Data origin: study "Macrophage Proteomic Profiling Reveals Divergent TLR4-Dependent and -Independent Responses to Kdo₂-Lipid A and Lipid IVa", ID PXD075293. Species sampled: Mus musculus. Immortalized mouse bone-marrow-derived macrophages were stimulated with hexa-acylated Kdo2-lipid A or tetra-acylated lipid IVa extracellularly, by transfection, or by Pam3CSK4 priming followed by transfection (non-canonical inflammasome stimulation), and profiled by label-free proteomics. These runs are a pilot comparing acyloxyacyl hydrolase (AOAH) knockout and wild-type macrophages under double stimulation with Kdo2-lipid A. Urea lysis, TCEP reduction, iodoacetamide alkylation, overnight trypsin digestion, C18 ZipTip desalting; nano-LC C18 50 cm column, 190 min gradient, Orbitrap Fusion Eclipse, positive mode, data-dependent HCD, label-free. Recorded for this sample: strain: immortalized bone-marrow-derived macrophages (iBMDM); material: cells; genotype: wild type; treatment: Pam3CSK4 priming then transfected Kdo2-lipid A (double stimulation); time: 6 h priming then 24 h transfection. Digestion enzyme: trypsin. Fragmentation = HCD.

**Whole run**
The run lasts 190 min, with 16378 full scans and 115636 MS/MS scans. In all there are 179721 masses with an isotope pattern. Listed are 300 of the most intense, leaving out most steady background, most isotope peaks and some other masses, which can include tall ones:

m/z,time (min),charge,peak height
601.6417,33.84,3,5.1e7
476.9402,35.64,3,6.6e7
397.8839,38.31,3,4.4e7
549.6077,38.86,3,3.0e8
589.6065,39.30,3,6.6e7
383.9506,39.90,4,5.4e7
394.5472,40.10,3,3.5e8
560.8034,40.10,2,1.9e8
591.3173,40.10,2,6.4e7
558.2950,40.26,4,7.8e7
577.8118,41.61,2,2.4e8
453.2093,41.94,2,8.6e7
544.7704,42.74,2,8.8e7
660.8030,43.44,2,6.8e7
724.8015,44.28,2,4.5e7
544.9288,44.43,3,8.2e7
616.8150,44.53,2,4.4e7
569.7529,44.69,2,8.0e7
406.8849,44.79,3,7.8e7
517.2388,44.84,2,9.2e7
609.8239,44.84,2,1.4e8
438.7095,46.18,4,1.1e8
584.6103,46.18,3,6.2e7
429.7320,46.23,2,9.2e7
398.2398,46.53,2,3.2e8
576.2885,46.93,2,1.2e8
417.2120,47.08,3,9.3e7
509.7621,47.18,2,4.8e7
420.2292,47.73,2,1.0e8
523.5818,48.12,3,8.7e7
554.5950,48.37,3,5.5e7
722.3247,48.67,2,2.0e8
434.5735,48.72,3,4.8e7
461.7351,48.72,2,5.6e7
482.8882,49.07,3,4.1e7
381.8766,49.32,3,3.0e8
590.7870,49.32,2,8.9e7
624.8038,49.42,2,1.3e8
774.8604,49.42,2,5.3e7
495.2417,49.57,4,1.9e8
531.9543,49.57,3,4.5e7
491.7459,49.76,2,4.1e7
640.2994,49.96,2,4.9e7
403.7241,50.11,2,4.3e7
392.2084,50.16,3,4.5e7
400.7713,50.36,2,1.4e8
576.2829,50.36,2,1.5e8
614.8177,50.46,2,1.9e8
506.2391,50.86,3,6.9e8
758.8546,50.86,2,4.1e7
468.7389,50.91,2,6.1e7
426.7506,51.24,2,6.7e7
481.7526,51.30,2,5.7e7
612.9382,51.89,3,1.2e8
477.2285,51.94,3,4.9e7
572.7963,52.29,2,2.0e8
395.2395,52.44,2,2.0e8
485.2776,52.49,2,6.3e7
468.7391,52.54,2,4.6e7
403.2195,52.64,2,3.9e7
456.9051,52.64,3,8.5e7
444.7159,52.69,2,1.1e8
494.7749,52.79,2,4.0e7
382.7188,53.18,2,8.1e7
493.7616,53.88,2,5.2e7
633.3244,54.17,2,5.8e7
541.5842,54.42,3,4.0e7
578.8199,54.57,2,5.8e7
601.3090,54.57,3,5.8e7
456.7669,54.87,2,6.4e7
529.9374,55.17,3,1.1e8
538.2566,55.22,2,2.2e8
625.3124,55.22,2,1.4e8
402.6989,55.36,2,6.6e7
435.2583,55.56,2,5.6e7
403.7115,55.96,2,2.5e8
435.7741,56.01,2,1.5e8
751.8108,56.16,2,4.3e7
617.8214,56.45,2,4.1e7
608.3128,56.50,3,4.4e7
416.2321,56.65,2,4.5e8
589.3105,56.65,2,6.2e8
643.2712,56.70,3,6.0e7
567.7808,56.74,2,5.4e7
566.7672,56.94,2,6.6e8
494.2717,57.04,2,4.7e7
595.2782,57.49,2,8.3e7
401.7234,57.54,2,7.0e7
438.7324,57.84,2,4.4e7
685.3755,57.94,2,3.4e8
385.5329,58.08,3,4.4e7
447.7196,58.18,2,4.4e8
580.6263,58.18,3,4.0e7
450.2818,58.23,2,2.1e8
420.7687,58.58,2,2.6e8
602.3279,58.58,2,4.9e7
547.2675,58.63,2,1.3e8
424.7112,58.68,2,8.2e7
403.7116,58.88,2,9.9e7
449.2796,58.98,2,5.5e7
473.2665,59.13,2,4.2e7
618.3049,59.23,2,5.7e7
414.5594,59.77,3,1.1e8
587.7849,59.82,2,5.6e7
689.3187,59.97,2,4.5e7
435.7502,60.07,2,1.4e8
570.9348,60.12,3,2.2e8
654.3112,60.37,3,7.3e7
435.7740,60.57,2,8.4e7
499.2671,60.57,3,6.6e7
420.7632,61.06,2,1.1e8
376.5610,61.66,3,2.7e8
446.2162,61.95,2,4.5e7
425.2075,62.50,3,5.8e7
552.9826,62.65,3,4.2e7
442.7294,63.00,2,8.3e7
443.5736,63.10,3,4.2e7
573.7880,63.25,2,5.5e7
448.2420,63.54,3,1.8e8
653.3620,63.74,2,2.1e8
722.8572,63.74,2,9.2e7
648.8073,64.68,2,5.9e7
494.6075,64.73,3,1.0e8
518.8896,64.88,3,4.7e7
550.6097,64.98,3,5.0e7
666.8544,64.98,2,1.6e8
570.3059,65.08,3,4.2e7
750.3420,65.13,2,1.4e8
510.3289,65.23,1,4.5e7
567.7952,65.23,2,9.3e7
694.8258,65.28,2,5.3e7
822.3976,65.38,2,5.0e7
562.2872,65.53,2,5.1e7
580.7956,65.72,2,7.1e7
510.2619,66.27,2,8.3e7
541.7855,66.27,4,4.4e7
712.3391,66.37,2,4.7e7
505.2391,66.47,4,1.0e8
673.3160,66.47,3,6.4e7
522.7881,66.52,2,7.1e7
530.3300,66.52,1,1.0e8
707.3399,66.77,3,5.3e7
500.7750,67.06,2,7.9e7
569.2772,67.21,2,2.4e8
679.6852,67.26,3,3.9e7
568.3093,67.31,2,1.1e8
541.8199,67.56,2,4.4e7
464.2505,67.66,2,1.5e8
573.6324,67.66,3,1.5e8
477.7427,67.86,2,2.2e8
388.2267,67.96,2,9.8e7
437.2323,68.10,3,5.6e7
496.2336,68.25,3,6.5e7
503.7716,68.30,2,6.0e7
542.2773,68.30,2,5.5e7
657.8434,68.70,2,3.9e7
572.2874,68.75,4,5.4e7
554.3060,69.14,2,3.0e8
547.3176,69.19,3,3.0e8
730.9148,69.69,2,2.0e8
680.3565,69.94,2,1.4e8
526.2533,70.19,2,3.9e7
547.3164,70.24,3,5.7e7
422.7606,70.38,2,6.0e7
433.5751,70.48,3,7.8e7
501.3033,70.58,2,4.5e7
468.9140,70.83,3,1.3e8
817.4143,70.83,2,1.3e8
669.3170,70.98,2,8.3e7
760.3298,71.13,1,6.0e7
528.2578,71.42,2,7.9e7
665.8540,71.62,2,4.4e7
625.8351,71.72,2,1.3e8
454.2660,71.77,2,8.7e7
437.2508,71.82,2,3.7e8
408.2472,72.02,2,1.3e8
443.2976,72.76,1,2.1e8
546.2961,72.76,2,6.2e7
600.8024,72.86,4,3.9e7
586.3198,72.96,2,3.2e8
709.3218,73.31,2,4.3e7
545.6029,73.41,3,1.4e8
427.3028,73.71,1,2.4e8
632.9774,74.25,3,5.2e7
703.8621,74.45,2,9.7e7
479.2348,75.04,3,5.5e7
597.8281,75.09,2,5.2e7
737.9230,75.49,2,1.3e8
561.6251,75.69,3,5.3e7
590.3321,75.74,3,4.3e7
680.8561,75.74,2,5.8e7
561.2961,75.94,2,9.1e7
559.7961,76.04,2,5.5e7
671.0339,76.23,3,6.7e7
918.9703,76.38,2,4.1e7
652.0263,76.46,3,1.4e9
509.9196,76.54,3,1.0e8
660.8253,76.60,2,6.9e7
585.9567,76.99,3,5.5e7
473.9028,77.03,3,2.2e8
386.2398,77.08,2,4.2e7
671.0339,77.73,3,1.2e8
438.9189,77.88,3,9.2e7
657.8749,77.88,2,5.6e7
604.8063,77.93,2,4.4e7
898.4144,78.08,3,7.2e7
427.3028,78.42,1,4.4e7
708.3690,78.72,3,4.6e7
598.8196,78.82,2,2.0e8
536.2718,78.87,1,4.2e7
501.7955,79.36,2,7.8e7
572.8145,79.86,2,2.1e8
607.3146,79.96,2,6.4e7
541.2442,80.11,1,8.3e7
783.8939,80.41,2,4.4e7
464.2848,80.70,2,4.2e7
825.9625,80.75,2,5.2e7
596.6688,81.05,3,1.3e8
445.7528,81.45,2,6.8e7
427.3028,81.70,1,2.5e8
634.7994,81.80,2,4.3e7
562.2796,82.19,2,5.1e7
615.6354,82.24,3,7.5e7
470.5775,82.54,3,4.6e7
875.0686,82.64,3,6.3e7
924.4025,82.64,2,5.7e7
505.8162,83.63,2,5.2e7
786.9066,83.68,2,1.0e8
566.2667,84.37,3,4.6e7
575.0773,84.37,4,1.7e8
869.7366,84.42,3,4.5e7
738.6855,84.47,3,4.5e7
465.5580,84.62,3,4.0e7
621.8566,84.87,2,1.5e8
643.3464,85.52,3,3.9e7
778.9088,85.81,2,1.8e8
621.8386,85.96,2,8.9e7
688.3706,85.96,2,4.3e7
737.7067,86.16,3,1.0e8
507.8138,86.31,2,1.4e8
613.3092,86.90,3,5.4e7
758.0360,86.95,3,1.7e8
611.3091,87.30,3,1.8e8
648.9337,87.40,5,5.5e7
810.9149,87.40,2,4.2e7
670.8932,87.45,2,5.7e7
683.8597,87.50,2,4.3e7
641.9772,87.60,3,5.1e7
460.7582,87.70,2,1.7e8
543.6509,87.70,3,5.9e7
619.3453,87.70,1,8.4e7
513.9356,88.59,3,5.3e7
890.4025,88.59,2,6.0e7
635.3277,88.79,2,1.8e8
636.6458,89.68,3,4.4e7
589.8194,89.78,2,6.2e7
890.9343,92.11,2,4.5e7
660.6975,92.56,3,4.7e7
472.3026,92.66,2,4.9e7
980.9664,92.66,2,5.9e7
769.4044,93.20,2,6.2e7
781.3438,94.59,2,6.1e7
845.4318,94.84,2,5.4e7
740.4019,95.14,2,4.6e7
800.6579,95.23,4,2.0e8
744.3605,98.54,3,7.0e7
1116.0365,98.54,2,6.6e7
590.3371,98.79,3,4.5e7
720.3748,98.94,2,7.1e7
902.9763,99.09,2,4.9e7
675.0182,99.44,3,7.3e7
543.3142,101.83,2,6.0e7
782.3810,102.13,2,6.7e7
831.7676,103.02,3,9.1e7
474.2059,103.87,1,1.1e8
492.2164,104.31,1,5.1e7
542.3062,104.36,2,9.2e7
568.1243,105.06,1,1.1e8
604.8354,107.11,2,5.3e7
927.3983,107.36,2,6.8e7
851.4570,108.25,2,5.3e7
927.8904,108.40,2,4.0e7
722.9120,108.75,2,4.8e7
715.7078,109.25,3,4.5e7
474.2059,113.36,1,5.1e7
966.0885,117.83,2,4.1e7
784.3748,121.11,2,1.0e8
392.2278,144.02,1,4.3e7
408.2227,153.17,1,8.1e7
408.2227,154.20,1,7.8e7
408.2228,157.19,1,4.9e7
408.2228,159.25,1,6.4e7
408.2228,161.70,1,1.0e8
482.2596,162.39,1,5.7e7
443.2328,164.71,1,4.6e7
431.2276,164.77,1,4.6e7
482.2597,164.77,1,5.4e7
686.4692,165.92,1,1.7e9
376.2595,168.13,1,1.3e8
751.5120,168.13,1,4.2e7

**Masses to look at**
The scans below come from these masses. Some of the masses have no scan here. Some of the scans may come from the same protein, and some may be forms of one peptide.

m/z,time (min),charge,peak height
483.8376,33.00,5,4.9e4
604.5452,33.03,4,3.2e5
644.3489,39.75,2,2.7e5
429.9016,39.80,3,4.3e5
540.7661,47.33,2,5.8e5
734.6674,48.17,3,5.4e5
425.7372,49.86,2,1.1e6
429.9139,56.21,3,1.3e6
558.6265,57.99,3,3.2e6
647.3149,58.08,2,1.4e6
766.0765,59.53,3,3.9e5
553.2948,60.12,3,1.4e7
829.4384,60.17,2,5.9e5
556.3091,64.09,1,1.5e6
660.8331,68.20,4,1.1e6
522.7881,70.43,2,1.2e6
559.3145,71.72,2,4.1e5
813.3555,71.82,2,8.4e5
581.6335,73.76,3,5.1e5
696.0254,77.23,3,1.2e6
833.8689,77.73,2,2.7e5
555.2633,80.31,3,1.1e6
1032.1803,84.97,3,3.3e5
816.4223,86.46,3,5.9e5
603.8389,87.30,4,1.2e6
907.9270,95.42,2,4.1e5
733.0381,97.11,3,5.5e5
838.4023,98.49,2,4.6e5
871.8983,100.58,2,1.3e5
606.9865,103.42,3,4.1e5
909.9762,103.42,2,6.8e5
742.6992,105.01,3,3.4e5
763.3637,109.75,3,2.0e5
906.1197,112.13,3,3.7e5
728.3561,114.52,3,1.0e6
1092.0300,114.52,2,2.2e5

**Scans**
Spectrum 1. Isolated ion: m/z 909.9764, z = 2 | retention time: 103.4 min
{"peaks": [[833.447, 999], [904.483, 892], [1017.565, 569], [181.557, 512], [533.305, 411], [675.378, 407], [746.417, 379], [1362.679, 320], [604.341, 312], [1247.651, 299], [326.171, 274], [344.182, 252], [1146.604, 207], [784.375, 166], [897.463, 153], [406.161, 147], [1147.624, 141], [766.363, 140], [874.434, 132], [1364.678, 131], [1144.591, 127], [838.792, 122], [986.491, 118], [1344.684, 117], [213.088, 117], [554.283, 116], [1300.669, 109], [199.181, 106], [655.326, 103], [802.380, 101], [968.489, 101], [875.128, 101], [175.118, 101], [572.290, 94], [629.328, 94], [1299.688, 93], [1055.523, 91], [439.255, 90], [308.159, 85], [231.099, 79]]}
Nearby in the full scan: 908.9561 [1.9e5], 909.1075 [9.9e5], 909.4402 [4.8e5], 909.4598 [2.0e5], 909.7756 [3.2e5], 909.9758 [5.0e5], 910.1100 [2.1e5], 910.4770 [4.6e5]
Best candidate: ETLLDTELASAAAGTSLR
Confidence: 0.99
Alternative assignments: none
Marked peaks:
y9+ 833.447
y10+ 904.483
y11+ 1017.565
y5+ 533.305
y7+ 675.378
y8+ 746.417
y14+ 1362.679
y6+ 604.341
y13+ 1247.651
b3-H2O+ 326.171
b3+ 344.182
y12+ 1146.604
b7-H2O+ 784.375
b8-H2O+ 897.463
b9+ 986.491
y14-H2O+ 1344.684
b2-H2O+ 213.088
b5-H2O+ 554.283
b6-H2O+ 655.326
b7+ 802.380
b9-H2O+ 968.489
y1+ 175.118
b5+ 572.290
b10-H2O+ 1055.523
b4-H2O+ 439.255
b2+ 231.099

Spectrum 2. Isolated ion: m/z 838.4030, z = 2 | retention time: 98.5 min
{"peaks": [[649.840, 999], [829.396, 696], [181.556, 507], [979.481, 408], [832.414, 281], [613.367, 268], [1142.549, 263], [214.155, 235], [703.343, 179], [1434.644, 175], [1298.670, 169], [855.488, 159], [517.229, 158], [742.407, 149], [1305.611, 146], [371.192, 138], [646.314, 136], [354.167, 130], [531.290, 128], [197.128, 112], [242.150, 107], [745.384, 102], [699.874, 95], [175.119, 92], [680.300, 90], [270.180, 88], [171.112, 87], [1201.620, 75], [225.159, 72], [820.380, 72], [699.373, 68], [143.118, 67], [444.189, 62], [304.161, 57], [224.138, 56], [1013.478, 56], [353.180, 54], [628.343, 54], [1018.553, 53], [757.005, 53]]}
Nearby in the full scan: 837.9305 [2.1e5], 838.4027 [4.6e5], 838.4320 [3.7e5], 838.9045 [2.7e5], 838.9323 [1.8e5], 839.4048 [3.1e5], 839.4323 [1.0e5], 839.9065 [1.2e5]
Best candidate: QIEYYFSVDNLER
Confidence: 0.99
Alternative assignments: none
Marked peaks:
prec-H2O++ 829.396
y8+ 979.481
y7+ 832.414
y9+ 1142.549
a2+ 214.155
y11+ 1434.644
b4-NH3+ 517.229
y10+ 1305.611
b3+ 371.192
y5+ 646.314
b3-NH3+ 354.167
y4+ 531.290
b2+ 242.150
y6+ 745.384
y1+ 175.119
y2+ 304.161
b2-H2O+ 224.138
b3-H2O+ 353.180

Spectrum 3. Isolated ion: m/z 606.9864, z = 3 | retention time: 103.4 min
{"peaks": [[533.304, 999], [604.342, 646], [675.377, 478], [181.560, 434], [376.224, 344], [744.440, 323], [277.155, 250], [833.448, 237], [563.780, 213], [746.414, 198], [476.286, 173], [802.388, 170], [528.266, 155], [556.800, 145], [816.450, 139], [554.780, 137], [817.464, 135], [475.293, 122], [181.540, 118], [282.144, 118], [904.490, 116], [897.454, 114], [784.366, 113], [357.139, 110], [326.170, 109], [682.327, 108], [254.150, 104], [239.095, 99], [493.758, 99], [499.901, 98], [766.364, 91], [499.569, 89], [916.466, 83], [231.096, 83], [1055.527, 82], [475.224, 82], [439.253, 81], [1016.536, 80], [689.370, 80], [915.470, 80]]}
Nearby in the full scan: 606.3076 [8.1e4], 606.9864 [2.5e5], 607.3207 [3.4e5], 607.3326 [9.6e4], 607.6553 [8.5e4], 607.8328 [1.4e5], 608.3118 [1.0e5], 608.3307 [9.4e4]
Same neutral mass as scan 1, at another charge and at about the same time. Recurring here: that scan's b2+, b7+, y5+, y6+, y7+, y8+, y9+ and y10+.
Best candidate: ETLLDTELASAAAGTSLR
Confidence: 0.99
Alternative assignments: none
Marked peaks:
y5+ 533.304
y6+ 604.342
y7+ 675.377
y9+ 833.448
y8+ 746.414
y4+ 476.286
b7+ 802.388
y10+ 904.490
b8-H2O+ 897.454
b7-H2O+ 784.366
b3-H2O+ 326.170
b8+ isotope 916.466
b2+ 231.096
b10-H2O+ 1055.527
b4-H2O+ 439.253
b8+ 915.470

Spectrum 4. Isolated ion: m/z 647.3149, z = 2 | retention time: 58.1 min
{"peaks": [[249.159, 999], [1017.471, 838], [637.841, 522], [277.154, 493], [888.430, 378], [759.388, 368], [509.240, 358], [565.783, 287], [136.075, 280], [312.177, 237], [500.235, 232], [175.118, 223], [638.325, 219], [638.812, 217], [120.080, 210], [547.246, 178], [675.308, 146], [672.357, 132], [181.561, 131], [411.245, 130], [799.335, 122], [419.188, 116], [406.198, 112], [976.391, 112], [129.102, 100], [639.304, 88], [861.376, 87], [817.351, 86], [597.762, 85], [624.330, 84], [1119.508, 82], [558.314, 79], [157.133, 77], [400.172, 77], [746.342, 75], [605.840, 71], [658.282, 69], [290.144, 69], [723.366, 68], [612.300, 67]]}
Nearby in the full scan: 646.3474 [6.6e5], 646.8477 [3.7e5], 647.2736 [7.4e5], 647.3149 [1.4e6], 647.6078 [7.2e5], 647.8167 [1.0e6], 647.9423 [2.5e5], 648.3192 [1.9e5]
Best candidate: YLEESNFVHR
Confidence: 0.99
Alternative assignments: none
Marked peaks:
a2+ 249.159
y8+ 1017.471
b2+ 277.154
y7+ 888.430
y6+ 759.388
y8++ 509.240
y9++ 565.783
immonium Y 136.075
y2+ 312.177
y8-H2O++ 500.235
y1+ 175.118
immonium F 120.080
y5+ 672.357
y3+ 411.245
b3+ 406.198
b9+ 1119.508
y4+ 558.314

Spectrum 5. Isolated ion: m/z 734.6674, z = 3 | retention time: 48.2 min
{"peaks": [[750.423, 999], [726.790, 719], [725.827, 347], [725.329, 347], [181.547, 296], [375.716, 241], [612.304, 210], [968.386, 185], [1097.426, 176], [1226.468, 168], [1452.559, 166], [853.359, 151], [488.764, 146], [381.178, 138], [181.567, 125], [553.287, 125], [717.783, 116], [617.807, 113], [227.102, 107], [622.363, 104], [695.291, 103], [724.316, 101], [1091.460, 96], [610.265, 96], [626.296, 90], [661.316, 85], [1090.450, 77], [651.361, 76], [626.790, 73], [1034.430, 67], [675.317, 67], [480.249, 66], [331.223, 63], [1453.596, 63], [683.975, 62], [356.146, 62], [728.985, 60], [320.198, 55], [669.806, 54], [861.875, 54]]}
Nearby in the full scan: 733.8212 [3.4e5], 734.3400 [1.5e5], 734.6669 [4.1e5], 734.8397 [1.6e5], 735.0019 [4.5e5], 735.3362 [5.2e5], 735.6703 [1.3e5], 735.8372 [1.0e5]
Best candidate: VPRPTAQPEEEDEDEVSM[+15.9949]K
Confidence: 0.99
Alternative assignments: none
Marked peaks:
b7+ 750.423
y12++ 726.790
b7++ 375.716
y8+ 968.386
y9+ 1097.426
y10+ 1226.468
y12+ 1452.559
y7+ 853.359
b9++ 488.764
y3+ 381.178
b10++ 553.287
y12-H2O++ 717.783
b11++ 617.807
internal-PE 227.102
b6+ 622.363
y6+ 724.316
b12++ 675.317
y4+ 480.249
internal-PEE 356.146
prec-NH3+++ 728.985
b15++ 861.875

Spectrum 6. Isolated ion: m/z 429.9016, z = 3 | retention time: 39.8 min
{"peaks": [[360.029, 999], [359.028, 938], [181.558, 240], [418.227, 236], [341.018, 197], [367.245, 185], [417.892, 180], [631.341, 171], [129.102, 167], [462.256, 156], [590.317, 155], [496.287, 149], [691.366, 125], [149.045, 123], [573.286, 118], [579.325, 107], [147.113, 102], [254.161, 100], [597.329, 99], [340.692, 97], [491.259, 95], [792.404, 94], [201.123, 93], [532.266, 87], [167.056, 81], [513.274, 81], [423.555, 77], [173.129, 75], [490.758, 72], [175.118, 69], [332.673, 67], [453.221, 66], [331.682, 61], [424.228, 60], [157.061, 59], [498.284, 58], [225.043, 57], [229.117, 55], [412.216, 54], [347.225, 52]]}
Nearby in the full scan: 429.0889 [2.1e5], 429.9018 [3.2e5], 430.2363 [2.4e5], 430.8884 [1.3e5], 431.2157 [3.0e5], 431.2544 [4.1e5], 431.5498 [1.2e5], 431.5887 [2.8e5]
Best candidate: RPLETTQDSLK
Confidence: 0.99
Alternative assignments: none
Marked peaks:
b3+ 367.245
y1-H2O+ 129.102
y4+ 462.256
y5+ 590.317
b4+ 496.287
y6+ 691.366
y5-NH3+ 573.286
b5-H2O+ 579.325
y1+ 147.113
b2+ 254.161
b5+ 597.329
b6-H2O++ 340.692
y7+ 792.404
b3-H2O++ 175.118
prec-NH3+++ 424.228
y3+ 347.225

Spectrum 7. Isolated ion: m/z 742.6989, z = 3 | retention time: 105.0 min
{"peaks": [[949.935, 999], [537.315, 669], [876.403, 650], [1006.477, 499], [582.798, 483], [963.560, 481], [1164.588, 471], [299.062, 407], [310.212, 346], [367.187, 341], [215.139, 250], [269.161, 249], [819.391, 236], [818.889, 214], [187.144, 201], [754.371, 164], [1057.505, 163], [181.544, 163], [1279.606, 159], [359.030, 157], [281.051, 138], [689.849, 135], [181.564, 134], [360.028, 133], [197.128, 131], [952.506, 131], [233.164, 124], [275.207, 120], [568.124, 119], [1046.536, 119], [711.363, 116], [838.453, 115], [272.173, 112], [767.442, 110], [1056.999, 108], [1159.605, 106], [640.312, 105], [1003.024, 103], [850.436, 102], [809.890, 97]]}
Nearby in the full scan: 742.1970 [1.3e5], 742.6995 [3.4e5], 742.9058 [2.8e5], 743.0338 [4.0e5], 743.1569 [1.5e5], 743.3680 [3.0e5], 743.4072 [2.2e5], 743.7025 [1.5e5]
Best candidate: LTIFDEEVDPDAGLFSSDKK
Confidence: 0.99
Alternative assignments: none
Marked peaks:
y17++ 949.935
y16++ 876.403
y18++ 1006.477
y11++ 582.798
y11+ 1164.588
b3-H2O+ 310.212
b2+ 215.139
y15++ isotope 819.391
y15++ 818.889
a2+ 187.144
y14++ 754.371
y19++ isotope 1057.505
y12+ 1279.606
y13++ 689.849
b2-H2O+ 197.128
y9+ 952.506
y2+ 275.207
y6+ 711.363
y19++ 1056.999
y12++ 640.312
y15-H2O++ 809.890

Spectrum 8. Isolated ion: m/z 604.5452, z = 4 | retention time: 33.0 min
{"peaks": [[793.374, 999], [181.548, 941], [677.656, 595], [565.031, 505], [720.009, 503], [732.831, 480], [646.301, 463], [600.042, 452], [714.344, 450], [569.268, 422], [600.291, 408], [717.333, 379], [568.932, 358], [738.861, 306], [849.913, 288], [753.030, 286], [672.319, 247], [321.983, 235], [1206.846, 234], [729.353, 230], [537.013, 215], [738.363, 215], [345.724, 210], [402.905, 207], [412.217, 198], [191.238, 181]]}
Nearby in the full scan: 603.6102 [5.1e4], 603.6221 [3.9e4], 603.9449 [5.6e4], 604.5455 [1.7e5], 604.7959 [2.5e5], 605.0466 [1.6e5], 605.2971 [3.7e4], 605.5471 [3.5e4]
Best candidate: GTVQTEEKPREDSQLASM[+15.9949]QHK
Confidence: 0.90
Alternative assignments: none
Marked peaks:
b14++ 793.374
y18+++ 720.009
y5+ 646.301
prec-H2O++++ 600.042
y12-H2O++ 714.344
prec-NH3++++ 600.291
y6+ 717.333
b15++ 849.913
y19+++ 753.030
b13++ 729.353

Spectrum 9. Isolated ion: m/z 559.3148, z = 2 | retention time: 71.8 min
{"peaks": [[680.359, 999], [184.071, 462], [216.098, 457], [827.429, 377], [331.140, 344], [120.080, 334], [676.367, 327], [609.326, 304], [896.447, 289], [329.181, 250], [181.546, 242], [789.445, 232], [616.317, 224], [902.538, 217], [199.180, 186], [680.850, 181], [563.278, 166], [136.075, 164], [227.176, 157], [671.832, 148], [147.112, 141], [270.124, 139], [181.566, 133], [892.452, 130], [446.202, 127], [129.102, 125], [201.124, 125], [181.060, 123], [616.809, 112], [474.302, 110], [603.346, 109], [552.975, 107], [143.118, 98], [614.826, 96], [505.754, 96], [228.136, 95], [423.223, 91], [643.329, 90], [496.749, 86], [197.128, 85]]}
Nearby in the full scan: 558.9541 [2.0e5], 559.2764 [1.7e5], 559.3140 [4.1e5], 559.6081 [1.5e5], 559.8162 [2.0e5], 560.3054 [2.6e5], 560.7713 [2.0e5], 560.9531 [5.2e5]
Best candidate: SQLLLVDSSR
Confidence: 0.90
Alternative assignments: none
Marked peaks:
b2+ 216.098
y6+ 676.367
b3+ 329.181
y7+ 789.445
y8+ 902.538
y5+ 563.278
y4-H2O+ 446.202

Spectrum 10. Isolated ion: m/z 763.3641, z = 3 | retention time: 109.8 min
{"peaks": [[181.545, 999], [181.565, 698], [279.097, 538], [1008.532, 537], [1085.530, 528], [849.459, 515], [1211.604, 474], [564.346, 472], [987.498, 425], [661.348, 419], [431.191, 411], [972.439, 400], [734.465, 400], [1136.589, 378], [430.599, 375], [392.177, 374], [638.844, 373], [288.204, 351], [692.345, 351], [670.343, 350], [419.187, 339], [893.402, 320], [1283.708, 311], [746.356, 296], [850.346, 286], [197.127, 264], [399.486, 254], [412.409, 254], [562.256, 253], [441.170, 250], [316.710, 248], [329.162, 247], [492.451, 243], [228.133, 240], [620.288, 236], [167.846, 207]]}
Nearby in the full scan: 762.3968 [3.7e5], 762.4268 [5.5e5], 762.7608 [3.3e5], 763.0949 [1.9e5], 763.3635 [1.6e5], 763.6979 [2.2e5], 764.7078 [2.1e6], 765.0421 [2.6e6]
Best candidate: EEAEDYLVQGGM[+15.9949]TDGLYLLR
Confidence: 0.90
Alternative assignments: none
Marked peaks:
y11+ 1211.604
y4+ 564.346
y6+ 734.465
y10-H2O+ 1136.589
y2+ 288.204
y12++ 670.343
b7+ 850.346
b4-H2O+ 441.170

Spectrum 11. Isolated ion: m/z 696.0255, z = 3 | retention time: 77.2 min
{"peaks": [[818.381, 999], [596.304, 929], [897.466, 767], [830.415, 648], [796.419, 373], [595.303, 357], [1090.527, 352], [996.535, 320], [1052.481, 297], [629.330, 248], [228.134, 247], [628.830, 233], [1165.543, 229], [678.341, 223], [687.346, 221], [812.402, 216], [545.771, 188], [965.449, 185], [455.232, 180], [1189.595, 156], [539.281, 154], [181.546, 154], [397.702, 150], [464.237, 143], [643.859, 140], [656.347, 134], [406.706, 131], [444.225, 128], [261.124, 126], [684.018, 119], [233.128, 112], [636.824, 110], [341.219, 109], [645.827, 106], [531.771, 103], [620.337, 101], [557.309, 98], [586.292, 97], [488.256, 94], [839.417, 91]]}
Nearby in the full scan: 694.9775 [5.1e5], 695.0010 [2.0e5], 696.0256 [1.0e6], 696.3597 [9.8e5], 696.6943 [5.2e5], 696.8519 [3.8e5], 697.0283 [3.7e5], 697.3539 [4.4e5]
Best candidate: RPSFPASSPYVTTVGGTSFK
Confidence: 0.90
Alternative assignments: none
Marked peaks:
y6+ 596.304
y9+ 897.466
b8+ 830.415
y8+ 796.419
b11++ 595.303
b10+ 1090.527
y10+ 996.535
y12++ isotope 629.330
y12++ 628.830
y7-NH3+ 678.341
b13-H2O++ 687.346
b8-H2O+ 812.402
b10++ 545.771
b9-H2O++ 455.232
b11+ 1189.595
y5+ 539.281
b9++ 464.237
b6+ 656.347
b8-H2O++ 406.706
internal-PY 261.124
internal-PY-CO 233.128
b12-H2O++ 636.824
b12++ 645.827
b11-H2O++ 586.292
b4+ 488.256

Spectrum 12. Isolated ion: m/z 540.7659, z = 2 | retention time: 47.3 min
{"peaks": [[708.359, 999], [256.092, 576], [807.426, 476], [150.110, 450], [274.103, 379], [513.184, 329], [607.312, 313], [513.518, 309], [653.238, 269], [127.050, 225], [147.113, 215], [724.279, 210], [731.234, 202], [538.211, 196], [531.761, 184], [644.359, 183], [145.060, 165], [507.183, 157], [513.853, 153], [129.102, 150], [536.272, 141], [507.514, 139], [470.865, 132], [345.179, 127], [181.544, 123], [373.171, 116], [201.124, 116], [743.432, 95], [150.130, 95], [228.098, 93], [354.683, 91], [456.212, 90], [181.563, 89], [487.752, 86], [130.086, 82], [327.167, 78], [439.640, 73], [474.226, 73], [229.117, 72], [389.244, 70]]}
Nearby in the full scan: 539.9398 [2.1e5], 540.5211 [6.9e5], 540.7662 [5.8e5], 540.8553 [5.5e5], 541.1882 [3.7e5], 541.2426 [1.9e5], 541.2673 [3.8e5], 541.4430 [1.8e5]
Best candidate: GSEVTAM[+15.9949]LEK
Confidence: 0.99
Alternative assignments: none
Marked peaks:
y6+ 708.359
b3-H2O+ 256.092
y7+ 807.426
b3+ 274.103
y5+ 607.312
b2-H2O+ 127.050
y1+ 147.113
prec-H2O++ 531.761
y6-CH4SO+ 644.359
b2+ 145.060
y1-H2O+ 129.102
y4+ 536.272
a4+ 345.179
b4+ 373.171
internal-VT 201.124
y7-CH4SO+ 743.432
y6++ 354.683
b5-H2O+ 456.212
y1-NH3+ 130.086
internal-EV 229.117

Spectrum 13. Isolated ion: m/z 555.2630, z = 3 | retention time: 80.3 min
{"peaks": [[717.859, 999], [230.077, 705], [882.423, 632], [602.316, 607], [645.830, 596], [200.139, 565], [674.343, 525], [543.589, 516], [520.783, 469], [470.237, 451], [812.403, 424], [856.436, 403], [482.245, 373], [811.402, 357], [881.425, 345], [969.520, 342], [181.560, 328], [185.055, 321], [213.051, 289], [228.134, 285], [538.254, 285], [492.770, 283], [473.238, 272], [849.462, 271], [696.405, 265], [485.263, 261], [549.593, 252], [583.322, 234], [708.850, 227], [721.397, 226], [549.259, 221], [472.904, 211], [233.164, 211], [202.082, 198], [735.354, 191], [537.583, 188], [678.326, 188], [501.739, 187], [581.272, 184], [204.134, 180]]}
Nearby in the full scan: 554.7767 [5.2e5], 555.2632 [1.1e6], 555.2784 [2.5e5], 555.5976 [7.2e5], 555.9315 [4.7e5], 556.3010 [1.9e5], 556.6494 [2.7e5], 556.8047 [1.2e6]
Best candidate: DNSGSYALC[+57.0215]LLHEGK
Confidence: 0.99
Alternative assignments: none
Marked peaks:
y13++ 717.859
b2+ 230.077
y10++ 602.316
y11++ 645.830
y12++ 674.343
y9++ 520.783
y4+ 470.237
y7+ 856.436
y8+ 969.520
b2-NH3+ 213.051
y6+ 696.405
y8++ 485.263
prec-NH3+++ 549.593
y5+ 583.322
y13-H2O++ 708.850
prec-H2O+++ 549.259
a2+ 202.082
y2+ 204.134

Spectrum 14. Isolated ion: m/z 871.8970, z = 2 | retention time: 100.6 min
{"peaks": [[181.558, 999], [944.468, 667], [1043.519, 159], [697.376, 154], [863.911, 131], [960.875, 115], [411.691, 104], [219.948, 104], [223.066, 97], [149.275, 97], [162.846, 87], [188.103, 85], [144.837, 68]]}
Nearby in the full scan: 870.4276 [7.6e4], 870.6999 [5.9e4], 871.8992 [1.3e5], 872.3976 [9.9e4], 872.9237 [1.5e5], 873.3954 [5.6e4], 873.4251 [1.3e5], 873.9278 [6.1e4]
Best candidate: DNSYGYVPLLEDSDR
Confidence: 0.60
Alternative assignments: none
Marked peaks:
y8+ 944.468
y9+ 1043.519

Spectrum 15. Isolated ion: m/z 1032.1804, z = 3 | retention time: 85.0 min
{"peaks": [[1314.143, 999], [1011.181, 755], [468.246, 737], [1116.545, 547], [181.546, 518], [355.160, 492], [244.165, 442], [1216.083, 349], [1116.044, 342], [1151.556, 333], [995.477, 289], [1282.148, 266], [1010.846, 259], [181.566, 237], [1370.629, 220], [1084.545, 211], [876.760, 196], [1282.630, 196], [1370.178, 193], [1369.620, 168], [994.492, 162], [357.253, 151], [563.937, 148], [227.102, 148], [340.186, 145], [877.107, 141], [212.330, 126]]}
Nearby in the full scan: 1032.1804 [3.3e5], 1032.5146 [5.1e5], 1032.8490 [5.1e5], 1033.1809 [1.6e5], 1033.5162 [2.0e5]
Best candidate: LPEQPVEAPSEIADSSM[+15.9949]TRPQESLELPK
Confidence: 0.90
Alternative assignments: none
Marked peaks:
y24++ 1314.143
prec-CH4SO+++ isotope 1011.181
b4+ 468.246
y20++ isotope 1116.545
internal-PEQ 355.160
y2+ 244.165
y22++ 1216.083
y20++ 1116.044
y21++ 1151.556
y24-CH4SO++ 1282.148
prec-CH4SO+++ 1010.846
y3+ 357.253
internal-PE 227.102
b3+ 340.186

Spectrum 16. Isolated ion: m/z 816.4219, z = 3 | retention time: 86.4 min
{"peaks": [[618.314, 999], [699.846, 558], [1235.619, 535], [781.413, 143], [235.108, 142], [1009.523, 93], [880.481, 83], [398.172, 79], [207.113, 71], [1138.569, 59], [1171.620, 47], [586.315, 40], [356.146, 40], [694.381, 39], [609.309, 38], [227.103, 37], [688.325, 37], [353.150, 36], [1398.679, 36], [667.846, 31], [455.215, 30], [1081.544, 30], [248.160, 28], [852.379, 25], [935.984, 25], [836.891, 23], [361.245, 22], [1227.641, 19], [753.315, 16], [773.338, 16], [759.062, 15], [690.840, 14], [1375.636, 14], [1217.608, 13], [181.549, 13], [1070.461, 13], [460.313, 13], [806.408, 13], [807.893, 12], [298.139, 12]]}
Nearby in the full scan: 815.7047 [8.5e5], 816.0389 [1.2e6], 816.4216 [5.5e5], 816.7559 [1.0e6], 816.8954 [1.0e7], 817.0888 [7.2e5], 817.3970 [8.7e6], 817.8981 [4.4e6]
Best candidate: TAIGSFN[+0.9840]GALSTVPVHEM[+15.9949]GTTVIK
Confidence: 0.50
Alternative assignments: none
Marked peaks:
y19++ 1009.523
y21++ 1081.544
y18++ 935.984
y11+ 1227.641
y22+++ 759.062
y4+ 460.313

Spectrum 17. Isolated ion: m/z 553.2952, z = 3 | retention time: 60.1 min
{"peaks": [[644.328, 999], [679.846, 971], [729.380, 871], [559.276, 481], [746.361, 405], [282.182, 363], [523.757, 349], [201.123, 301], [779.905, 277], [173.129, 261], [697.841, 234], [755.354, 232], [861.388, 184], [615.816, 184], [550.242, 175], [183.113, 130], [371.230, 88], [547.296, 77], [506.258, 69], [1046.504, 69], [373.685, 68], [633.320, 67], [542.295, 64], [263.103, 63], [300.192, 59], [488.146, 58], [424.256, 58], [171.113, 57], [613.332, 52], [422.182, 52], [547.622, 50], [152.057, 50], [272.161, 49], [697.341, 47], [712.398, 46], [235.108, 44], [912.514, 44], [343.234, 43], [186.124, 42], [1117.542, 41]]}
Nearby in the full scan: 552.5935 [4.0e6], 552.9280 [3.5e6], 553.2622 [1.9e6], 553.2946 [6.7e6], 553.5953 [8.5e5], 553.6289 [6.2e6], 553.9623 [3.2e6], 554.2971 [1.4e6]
Best candidate: VTVAGLAGKDPVQC[+57.0215]SR
Confidence: 0.99
Alternative assignments: none
Marked peaks:
y12++ 644.328
y13++ 679.846
y14++ 729.380
y10++ 559.276
y6+ 746.361
b3-H2O+ 282.182
y9++ 523.757
b2+ 201.123
y15++ 779.905
a2+ 173.129
y7+ 861.388
y11++ 615.816
y4+ 550.242
b2-H2O+ 183.113
b4+ 371.230
prec-H2O+++ 547.296
y9+ 1046.504
y6++ 373.685
b3+ 300.192
internal-VA 171.113
y3+ 422.182
prec-NH3+++ 547.622
internal-TVA 272.161
b10+ 912.514
a4+ 343.234
internal-GK 186.124
y10+ 1117.542

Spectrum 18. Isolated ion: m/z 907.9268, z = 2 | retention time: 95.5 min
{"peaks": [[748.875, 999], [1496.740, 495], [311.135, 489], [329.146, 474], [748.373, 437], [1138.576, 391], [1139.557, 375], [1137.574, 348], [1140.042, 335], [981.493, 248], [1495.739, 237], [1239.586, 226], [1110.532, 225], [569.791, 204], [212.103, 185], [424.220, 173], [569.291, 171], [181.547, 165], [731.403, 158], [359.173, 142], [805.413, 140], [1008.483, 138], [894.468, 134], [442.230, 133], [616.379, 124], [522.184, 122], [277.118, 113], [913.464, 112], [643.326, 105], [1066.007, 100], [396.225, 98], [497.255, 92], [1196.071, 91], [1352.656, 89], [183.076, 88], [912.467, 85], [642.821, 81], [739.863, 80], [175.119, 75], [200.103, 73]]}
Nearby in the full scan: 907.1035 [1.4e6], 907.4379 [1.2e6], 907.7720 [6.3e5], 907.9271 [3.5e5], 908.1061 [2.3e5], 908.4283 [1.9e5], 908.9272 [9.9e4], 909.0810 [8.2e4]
Best candidate: GEFELEESYDGGTILR
Confidence: 0.90
Alternative assignments: none
Marked peaks:
y9+ 981.493
y11+ 1239.586
y10+ 1110.532
y7+ 731.403
y8+ 894.468
y6+ 616.379
y12+ 1352.656
y1+ 175.119
Looks chimeric with: EAQIFDYNEIPNFPQSTVQGHAGR [z=3] - b3+ 329.146, b4+ 442.230, y5+ 497.255, y9+ 912.467, y11+ 1137.574, y14+ 1495.739

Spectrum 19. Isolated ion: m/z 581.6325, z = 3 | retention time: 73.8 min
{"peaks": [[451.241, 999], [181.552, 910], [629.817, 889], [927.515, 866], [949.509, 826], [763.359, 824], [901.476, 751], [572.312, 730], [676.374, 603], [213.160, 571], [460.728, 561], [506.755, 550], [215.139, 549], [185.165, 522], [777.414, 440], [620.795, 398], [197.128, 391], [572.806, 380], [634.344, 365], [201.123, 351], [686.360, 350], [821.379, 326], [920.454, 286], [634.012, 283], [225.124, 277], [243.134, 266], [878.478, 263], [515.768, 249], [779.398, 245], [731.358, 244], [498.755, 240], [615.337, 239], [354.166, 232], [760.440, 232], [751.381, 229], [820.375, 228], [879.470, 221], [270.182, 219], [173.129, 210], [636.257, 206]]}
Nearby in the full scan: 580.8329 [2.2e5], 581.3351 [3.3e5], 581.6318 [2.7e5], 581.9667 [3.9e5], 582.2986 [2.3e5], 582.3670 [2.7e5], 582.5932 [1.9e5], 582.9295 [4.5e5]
Best candidate: EIEIDIEPTDK[+57.0215]VER
Confidence: 0.20
Alternative assignments: EIEIDIEPTD[+57.0215]KVER - 0.10; EIEIDIEPTDKVE[+57.0215]R - 0.10
The peaks do not settle the modification site.
Marked peaks for the leading candidate:
y7++ 451.241
y10++ 629.817
y7+ 901.476
y8-H2O++ 506.755
a2+ 215.139
y11++ 686.360
b2-H2O+ 225.124
b2+ 243.134
y8++ 515.768
b3-H2O+ 354.166

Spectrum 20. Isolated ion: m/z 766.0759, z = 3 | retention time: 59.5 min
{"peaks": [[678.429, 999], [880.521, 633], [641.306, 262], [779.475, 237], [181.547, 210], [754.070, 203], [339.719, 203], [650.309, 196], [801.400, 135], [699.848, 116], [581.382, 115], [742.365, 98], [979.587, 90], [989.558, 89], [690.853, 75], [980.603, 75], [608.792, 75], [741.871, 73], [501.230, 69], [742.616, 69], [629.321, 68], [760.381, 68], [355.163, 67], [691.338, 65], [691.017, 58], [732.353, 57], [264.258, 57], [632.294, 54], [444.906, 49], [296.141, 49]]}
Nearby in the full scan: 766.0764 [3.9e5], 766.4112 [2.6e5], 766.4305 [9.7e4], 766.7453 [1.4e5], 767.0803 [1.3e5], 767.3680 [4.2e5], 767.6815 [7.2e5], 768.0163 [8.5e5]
Best candidate: EATAQKPTASSGSTVTTPPPLVR
Confidence: 0.90
Alternative assignments: none
Marked peaks:
y6+ 678.429
y8+ 880.521
y7+ 779.475
y6++ 339.719
b14-H2O++ 650.309
b15-H2O++ 699.848
y5+ 581.382
y9+ 979.587
b13++ 608.792
b5+ 501.230
b6+ 629.321
b4-H2O+ 355.163

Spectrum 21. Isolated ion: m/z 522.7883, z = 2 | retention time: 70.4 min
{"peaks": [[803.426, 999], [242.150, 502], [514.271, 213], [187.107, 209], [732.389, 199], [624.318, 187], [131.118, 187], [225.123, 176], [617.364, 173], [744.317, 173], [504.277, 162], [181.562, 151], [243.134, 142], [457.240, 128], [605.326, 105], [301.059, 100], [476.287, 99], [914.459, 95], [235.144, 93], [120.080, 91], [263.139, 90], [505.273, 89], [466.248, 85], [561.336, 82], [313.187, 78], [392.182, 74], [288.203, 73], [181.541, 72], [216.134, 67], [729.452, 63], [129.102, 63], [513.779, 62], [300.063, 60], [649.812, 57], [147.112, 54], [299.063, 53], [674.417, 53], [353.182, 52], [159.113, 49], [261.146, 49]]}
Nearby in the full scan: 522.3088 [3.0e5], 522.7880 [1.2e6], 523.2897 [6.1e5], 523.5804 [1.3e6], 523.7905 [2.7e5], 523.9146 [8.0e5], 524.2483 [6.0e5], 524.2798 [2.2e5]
Best candidate: LQADLSELR
Confidence: 0.99
Alternative assignments: none
Marked peaks:
y7+ 803.426
b2+ 242.150
prec-NH3++ 514.271
y6+ 732.389
b2-NH3+ 225.123
y5+ 617.364
y4+ 504.277
internal-EL 243.134
y8-H2O++ 457.240
y8-NH3+ 914.459
y8++ 466.248
b3+ 313.187
y2+ 288.203
prec-H2O++ 513.779

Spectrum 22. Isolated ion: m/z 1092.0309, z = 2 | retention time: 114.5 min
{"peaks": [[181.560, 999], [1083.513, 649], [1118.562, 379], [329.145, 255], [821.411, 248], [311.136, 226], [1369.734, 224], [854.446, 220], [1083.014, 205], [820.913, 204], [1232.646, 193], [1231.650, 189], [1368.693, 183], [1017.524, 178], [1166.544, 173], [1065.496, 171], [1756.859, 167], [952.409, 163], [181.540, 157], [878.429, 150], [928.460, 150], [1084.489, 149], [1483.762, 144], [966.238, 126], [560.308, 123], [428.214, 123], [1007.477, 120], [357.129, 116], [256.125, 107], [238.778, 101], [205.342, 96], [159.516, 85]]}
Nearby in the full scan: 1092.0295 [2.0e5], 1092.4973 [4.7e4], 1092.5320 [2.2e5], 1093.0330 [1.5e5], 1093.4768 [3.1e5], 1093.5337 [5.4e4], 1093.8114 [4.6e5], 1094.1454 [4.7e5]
Best candidate: [+42.0106]-AGSAVDSANHLTYFFGNITR
Confidence: 0.90
Alternative assignments: none
Marked peaks:
prec-NH3++ 1083.513
y9+ 1118.562
b4+ 329.145
y14++ isotope 821.411
b4-H2O+ 311.136
y7+ 854.446
prec-H2O++ 1083.014
y14++ 820.913
y10+ isotope 1232.646
y10+ 1231.650
y11+ 1368.693
y8+ 1017.524
b12+ 1166.544
b11+ 1065.496
b10+ 952.409
y15++ 878.429
y5+ 560.308
b5+ 428.214

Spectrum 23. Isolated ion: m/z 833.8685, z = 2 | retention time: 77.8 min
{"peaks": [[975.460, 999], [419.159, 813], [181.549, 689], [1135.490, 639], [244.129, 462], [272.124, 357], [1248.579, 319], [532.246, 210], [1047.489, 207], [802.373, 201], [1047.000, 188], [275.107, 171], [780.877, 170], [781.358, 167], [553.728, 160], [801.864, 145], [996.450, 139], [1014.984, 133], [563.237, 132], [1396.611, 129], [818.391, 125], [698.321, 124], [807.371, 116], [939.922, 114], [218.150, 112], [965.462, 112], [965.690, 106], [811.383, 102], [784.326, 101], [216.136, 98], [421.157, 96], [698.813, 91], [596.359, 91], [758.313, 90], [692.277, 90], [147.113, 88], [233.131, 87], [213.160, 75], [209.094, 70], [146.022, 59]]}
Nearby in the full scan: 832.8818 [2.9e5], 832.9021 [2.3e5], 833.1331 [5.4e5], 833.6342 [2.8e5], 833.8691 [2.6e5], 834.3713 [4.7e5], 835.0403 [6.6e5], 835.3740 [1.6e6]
Best candidate: [+57.0215]-DVM[+15.9949]IC[+57.0215]PDTSLEDAK
Confidence: 0.30
Alternative assignments: D[+57.0215]VM[+15.9949]IC[+57.0215]PDTSLEDAK - 0.10
The peaks do not settle the modification site.
Marked peaks for the leading candidate:
y9+ 975.460
b3+ 419.159
y10+ 1135.490
a2+ 244.129
b2+ 272.124
y11+ 1248.579
b4+ 532.246
prec-CH4SO++ 801.864
y2+ 218.150
internal-M[+15.9949]IC[+57.0215] 421.157
b5+ 692.277
y1+ 147.113

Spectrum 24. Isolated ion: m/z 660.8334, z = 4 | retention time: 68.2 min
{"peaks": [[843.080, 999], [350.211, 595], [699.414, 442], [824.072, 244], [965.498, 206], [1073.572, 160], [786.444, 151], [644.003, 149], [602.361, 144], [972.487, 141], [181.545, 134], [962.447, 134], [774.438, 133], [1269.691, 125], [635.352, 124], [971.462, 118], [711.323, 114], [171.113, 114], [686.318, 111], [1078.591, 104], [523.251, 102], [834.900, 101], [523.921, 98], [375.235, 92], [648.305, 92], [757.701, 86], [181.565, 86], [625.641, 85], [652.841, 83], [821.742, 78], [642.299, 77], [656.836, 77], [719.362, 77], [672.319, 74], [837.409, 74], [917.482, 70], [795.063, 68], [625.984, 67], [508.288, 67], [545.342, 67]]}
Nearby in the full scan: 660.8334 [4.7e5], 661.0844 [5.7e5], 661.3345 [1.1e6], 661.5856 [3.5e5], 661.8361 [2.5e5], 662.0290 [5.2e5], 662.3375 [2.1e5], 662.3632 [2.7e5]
Best candidate: IGAQM[+15.9949]GHPGSPNAHPVTWSPGGIISR
Confidence: 0.90
Alternative assignments: none
Marked peaks:
y25+++ 843.080
y7++ 350.211
y7+ 699.414
y24+++ 824.072
y19++ 965.498
y10+ 1073.572
y8+ 786.444
y19+++ 644.003
y6+ 602.361
b19-H2O++ 962.447
y12+ 1269.691
y12++ 635.352
b19++ 971.462
b7+ 711.323
b2+ 171.113
b14++ 686.318
b16+++ 523.251
b17++ 834.900
y3+ 375.235
y22+++ 757.701
y5+ 545.342

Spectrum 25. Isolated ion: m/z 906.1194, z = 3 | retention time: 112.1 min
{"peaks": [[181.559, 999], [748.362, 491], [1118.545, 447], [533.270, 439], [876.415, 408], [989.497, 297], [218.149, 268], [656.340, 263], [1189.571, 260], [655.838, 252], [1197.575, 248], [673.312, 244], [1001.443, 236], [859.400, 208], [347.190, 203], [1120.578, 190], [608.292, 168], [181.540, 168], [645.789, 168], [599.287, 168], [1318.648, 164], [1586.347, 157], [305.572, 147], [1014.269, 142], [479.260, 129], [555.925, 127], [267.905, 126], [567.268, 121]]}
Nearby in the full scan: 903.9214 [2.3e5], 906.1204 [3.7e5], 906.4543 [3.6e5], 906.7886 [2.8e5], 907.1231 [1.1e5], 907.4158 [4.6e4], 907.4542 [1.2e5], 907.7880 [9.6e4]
Best candidate: VSTDQAAAEQLTLAQAELQSQWEAK
Confidence: 0.90
Alternative assignments: none
Marked peaks:
y6+ 748.362
y9+ 1118.545
y4+ 533.270
y7+ 876.415
y8+ 989.497
y2+ 218.149
y10+ 1189.571
b12-H2O+ 1197.575
b7+ 673.312
b10+ 1001.443
y7-NH3+ 859.400
y3+ 347.190

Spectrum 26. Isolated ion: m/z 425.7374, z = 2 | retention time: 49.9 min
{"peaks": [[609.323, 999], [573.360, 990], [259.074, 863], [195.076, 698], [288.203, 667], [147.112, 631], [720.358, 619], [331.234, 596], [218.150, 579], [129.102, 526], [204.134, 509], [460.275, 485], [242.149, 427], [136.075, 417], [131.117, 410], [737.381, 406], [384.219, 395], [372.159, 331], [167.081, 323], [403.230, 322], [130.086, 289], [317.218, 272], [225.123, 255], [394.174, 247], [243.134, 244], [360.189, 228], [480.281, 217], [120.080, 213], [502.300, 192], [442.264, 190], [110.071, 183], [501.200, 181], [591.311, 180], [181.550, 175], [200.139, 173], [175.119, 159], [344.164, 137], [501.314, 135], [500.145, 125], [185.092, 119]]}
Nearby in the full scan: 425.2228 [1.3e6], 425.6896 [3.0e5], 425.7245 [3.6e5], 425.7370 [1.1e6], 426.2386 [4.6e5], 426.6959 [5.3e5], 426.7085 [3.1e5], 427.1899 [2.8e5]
Best candidate: LQEYLGK
Confidence: 0.95
Alternative assignments: none
Marked peaks:
y5+ 609.323
y1+ 147.112
y6-NH3+ 720.358
y1-H2O+ 129.102
y2+ 204.134
b2+ 242.149
immonium Y 136.075
y6+ 737.381
y1-NH3+ 130.086
y3+ 317.218
b2-NH3+ 225.123
y6-H2O++ 360.189
y4+ 480.281
y5-H2O+ 591.311

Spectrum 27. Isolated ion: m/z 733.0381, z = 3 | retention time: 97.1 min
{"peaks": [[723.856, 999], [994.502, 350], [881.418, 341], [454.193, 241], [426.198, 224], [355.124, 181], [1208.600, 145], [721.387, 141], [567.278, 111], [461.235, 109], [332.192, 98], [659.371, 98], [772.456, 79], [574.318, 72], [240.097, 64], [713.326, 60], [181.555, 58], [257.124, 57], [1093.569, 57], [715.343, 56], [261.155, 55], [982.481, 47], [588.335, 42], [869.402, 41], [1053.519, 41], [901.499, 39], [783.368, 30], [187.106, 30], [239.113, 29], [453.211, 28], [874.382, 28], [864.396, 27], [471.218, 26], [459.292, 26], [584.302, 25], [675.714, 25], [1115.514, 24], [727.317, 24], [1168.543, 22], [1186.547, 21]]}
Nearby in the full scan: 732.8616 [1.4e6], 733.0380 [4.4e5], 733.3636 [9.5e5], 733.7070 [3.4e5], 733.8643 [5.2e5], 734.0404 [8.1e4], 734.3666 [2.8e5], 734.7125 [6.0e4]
Best candidate: EDIRPEEIADQELAEAIQK
Confidence: 0.99
Alternative assignments: none
Marked peaks:
b7-H2O++ 426.198
y6+ 659.371
y7+ 772.456
b12++ 713.326
b8+ 982.481
y5+ 588.335
b7+ 869.402
b9+ 1053.519
y8+ 901.499
y4+ 459.292
b10+ 1168.543
Looks chimeric with: QQDVLC[+57.0215]FLEANK [z=2] - b2+ 257.124, y2+ 261.155, y3+ 332.192, y4+ 461.235, b4+ 471.218, y5+ 574.318, b5+ 584.302, y6+ 721.387, y7+ 881.418, y8+ 994.502, y9+ 1093.569, y10+ 1208.600

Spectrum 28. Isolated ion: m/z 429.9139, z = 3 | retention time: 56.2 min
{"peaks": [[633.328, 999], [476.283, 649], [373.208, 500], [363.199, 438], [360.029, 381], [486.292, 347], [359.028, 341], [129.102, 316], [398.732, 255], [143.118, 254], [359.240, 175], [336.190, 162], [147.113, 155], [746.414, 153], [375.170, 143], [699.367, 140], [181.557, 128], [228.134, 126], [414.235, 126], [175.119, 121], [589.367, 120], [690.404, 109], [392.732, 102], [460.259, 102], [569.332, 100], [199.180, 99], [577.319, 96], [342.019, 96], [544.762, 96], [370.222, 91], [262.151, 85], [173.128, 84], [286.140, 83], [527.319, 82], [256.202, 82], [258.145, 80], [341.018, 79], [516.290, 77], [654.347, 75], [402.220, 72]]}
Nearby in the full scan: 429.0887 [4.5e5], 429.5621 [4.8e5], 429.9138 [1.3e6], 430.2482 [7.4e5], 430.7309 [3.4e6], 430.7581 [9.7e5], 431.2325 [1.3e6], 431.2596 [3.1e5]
Best candidate: [+57.0215]-VEKDGLILTSR
Confidence: 0.30
Alternative assignments: VE[+57.0215]KDGLILTSR - 0.30; VEK[+57.0215]DGLILTSR - 0.05
The peaks do not settle the modification site.
Marked peaks for the leading candidate:
y4+ 476.283
y3+ 363.199
a1+ 129.102
b6+ 699.367
b3+ 414.235
y1+ 175.119
y5+ 589.367
y2+ 262.151
b2+ 286.140
a2+ 258.145

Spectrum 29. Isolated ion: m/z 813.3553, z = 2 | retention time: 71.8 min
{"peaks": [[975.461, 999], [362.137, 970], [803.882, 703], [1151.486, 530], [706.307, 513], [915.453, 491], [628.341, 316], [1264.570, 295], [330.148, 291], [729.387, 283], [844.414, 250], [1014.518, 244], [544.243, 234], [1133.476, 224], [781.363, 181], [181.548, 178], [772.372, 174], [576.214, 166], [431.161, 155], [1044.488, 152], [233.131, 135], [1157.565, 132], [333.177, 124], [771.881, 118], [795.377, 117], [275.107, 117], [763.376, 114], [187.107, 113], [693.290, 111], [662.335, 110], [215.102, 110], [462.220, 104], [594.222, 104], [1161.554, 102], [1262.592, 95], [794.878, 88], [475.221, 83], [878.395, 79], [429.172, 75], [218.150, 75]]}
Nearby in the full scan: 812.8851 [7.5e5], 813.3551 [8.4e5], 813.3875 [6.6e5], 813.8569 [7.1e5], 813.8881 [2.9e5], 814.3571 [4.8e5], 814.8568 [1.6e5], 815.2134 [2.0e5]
Best candidate: DVM[+15.9949]IC[+57.0215]P[+15.9949]DTSLEDAK
Confidence: 0.75
Alternative assignments: none
Marked peaks:
b3+ 362.137
y10+ 1151.486
y12++ 706.307
y11+ 1264.570
y10-H2O+ 1133.476
y3+ 333.177
y7+ 763.376
a2+ 187.107
y6+ 662.335
b2+ 215.102
y4+ 462.220
b4+ 475.221
y2+ 218.150

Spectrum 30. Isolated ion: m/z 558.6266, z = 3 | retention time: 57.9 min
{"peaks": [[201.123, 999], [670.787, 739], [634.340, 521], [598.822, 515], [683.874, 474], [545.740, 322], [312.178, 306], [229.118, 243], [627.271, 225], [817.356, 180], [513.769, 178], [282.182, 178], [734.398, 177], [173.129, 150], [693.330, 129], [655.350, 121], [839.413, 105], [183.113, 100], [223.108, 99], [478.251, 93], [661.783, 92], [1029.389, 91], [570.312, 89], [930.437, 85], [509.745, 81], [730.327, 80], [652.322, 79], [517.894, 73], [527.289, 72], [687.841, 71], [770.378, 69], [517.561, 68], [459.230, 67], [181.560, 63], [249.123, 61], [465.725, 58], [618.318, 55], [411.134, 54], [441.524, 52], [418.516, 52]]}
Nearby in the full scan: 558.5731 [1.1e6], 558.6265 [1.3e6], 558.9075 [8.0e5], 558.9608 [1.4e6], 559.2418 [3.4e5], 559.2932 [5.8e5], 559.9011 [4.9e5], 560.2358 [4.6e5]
Best candidate: VTVAGLAGKDP[+15.9949]VQC[+57.0215]SR
Confidence: 0.35
Alternative assignments: none
Marked peaks:
b2+ 201.123
b3-H2O+ 282.182
a2+ 173.129
b2-H2O+ 183.113
y12++ 652.322
y13++ 687.841

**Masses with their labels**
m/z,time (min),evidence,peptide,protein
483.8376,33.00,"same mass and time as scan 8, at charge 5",GTVQTEEKPREDSQLASM[+15.9949]QHK,Map4
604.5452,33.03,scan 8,GTVQTEEKPREDSQLASM[+15.9949]QHK,Map4
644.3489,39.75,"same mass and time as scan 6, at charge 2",RPLETTQDSLK,Hs1bp3
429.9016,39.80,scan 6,RPLETTQDSLK,Hs1bp3
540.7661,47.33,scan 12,GSEVTAM[+15.9949]LEK,Syk
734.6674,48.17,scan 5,VPRPTAQPEEEDEDEVSM[+15.9949]K,Fkbp15
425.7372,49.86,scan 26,LQEYLGK,Larp1
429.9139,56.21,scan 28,[+57.0215]-VEKDGLILTSR (only a guess),"Park7, if the peptide is right"
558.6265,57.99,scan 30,VTVAGLAGKDP[+15.9949]VQC[+57.0215]SR (only a guess),"Park7, if the peptide is right"
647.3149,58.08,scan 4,YLEESNFVHR,Syk
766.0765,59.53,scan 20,EATAQKPTASSGSTVTTPPPLVR,Gatad2a
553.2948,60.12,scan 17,VTVAGLAGKDPVQC[+57.0215]SR,Park7
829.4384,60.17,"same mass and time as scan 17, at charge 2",VTVAGLAGKDPVQC[+57.0215]SR,Park7
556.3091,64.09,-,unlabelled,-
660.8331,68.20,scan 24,IGAQM[+15.9949]GHPGSPNAHPVTWSPGGIISR,Syk
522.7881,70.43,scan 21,LQADLSELR,Fkbp15
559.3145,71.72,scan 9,SQLLLVDSSR,Tank
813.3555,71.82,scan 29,DVM[+15.9949]IC[+57.0215]P[+15.9949]DTSLEDAK (uncertain),"Park7, if the peptide is right"
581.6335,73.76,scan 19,EIEIDIEPTDK[+57.0215]VER (only a guess),"Nedd8, if the peptide is right"
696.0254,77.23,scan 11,RPSFPASSPYVTTVGGTSFK,Tpp1
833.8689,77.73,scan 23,[+57.0215]-DVM[+15.9949]IC[+57.0215]PDTSLEDAK (only a guess),"Park7, if the peptide is right"
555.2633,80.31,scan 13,DNSGSYALC[+57.0215]LLHEGK,Syk
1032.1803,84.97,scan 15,LPEQPVEAPSEIADSSM[+15.9949]TRPQESLELPK,Son
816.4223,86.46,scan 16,TAIGSFN[+0.9840]GALSTVPVHEM[+15.9949]GTTVIK (only a guess),"Acat2, if the peptide is right"
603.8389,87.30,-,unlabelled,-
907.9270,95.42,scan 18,GEFELEESYDGGTILR,Fkbp15
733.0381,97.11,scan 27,EDIRPEEIADQELAEAIQK,Ddi2
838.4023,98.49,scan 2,QIEYYFSVDNLER,Larp1
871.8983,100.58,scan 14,DNSYGYVPLLEDSDR (uncertain),"Tank, if the peptide is right"
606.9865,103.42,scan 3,ETLLDTELASAAAGTSLR,Fkbp15
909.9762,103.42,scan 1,ETLLDTELASAAAGTSLR,Fkbp15
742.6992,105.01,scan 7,LTIFDEEVDPDAGLFSSDKK,Hs1bp3
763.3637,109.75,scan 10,EEAEDYLVQGGM[+15.9949]TDGLYLLR,Syk
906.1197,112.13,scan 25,VSTDQAAAEQLTLAQAELQSQWEAK,Fkbp15
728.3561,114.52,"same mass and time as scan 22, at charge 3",[+42.0106]-AGSAVDSANHLTYFFGNITR,Syk
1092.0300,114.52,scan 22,[+42.0106]-AGSAVDSANHLTYFFGNITR,Syk

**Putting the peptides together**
- Scans 1, 3, 5, 18, 21 and 25: 5 peptides of FK506-binding protein 15 (Fkbp15, Q6P9Q6). These scans cover residues 688-696, 782-806, 896-911, 1131-1148 and 1174-1192 of its 1216 residues.
- Scans 2 and 26: 2 peptides of La-related protein 1 (Larp1, Q6ZQ58). These scans cover residues 385-397 and 988-994 of its 1072 residues.
- Scans 4, 10, 12, 13, 22 and 24: 6 peptides of Tyrosine-protein kinase SYK (Syk, P48025). These scans cover residues 2-41, 197-211, 261-286, 478-487 and 572-581 of its 629 residues.
- Scans 6 and 7: 2 peptides of HCLS1-binding protein 3 (Hs1bp3, Q3TC93). These scans cover residues 233-252 and 258-268 of its 395 residues.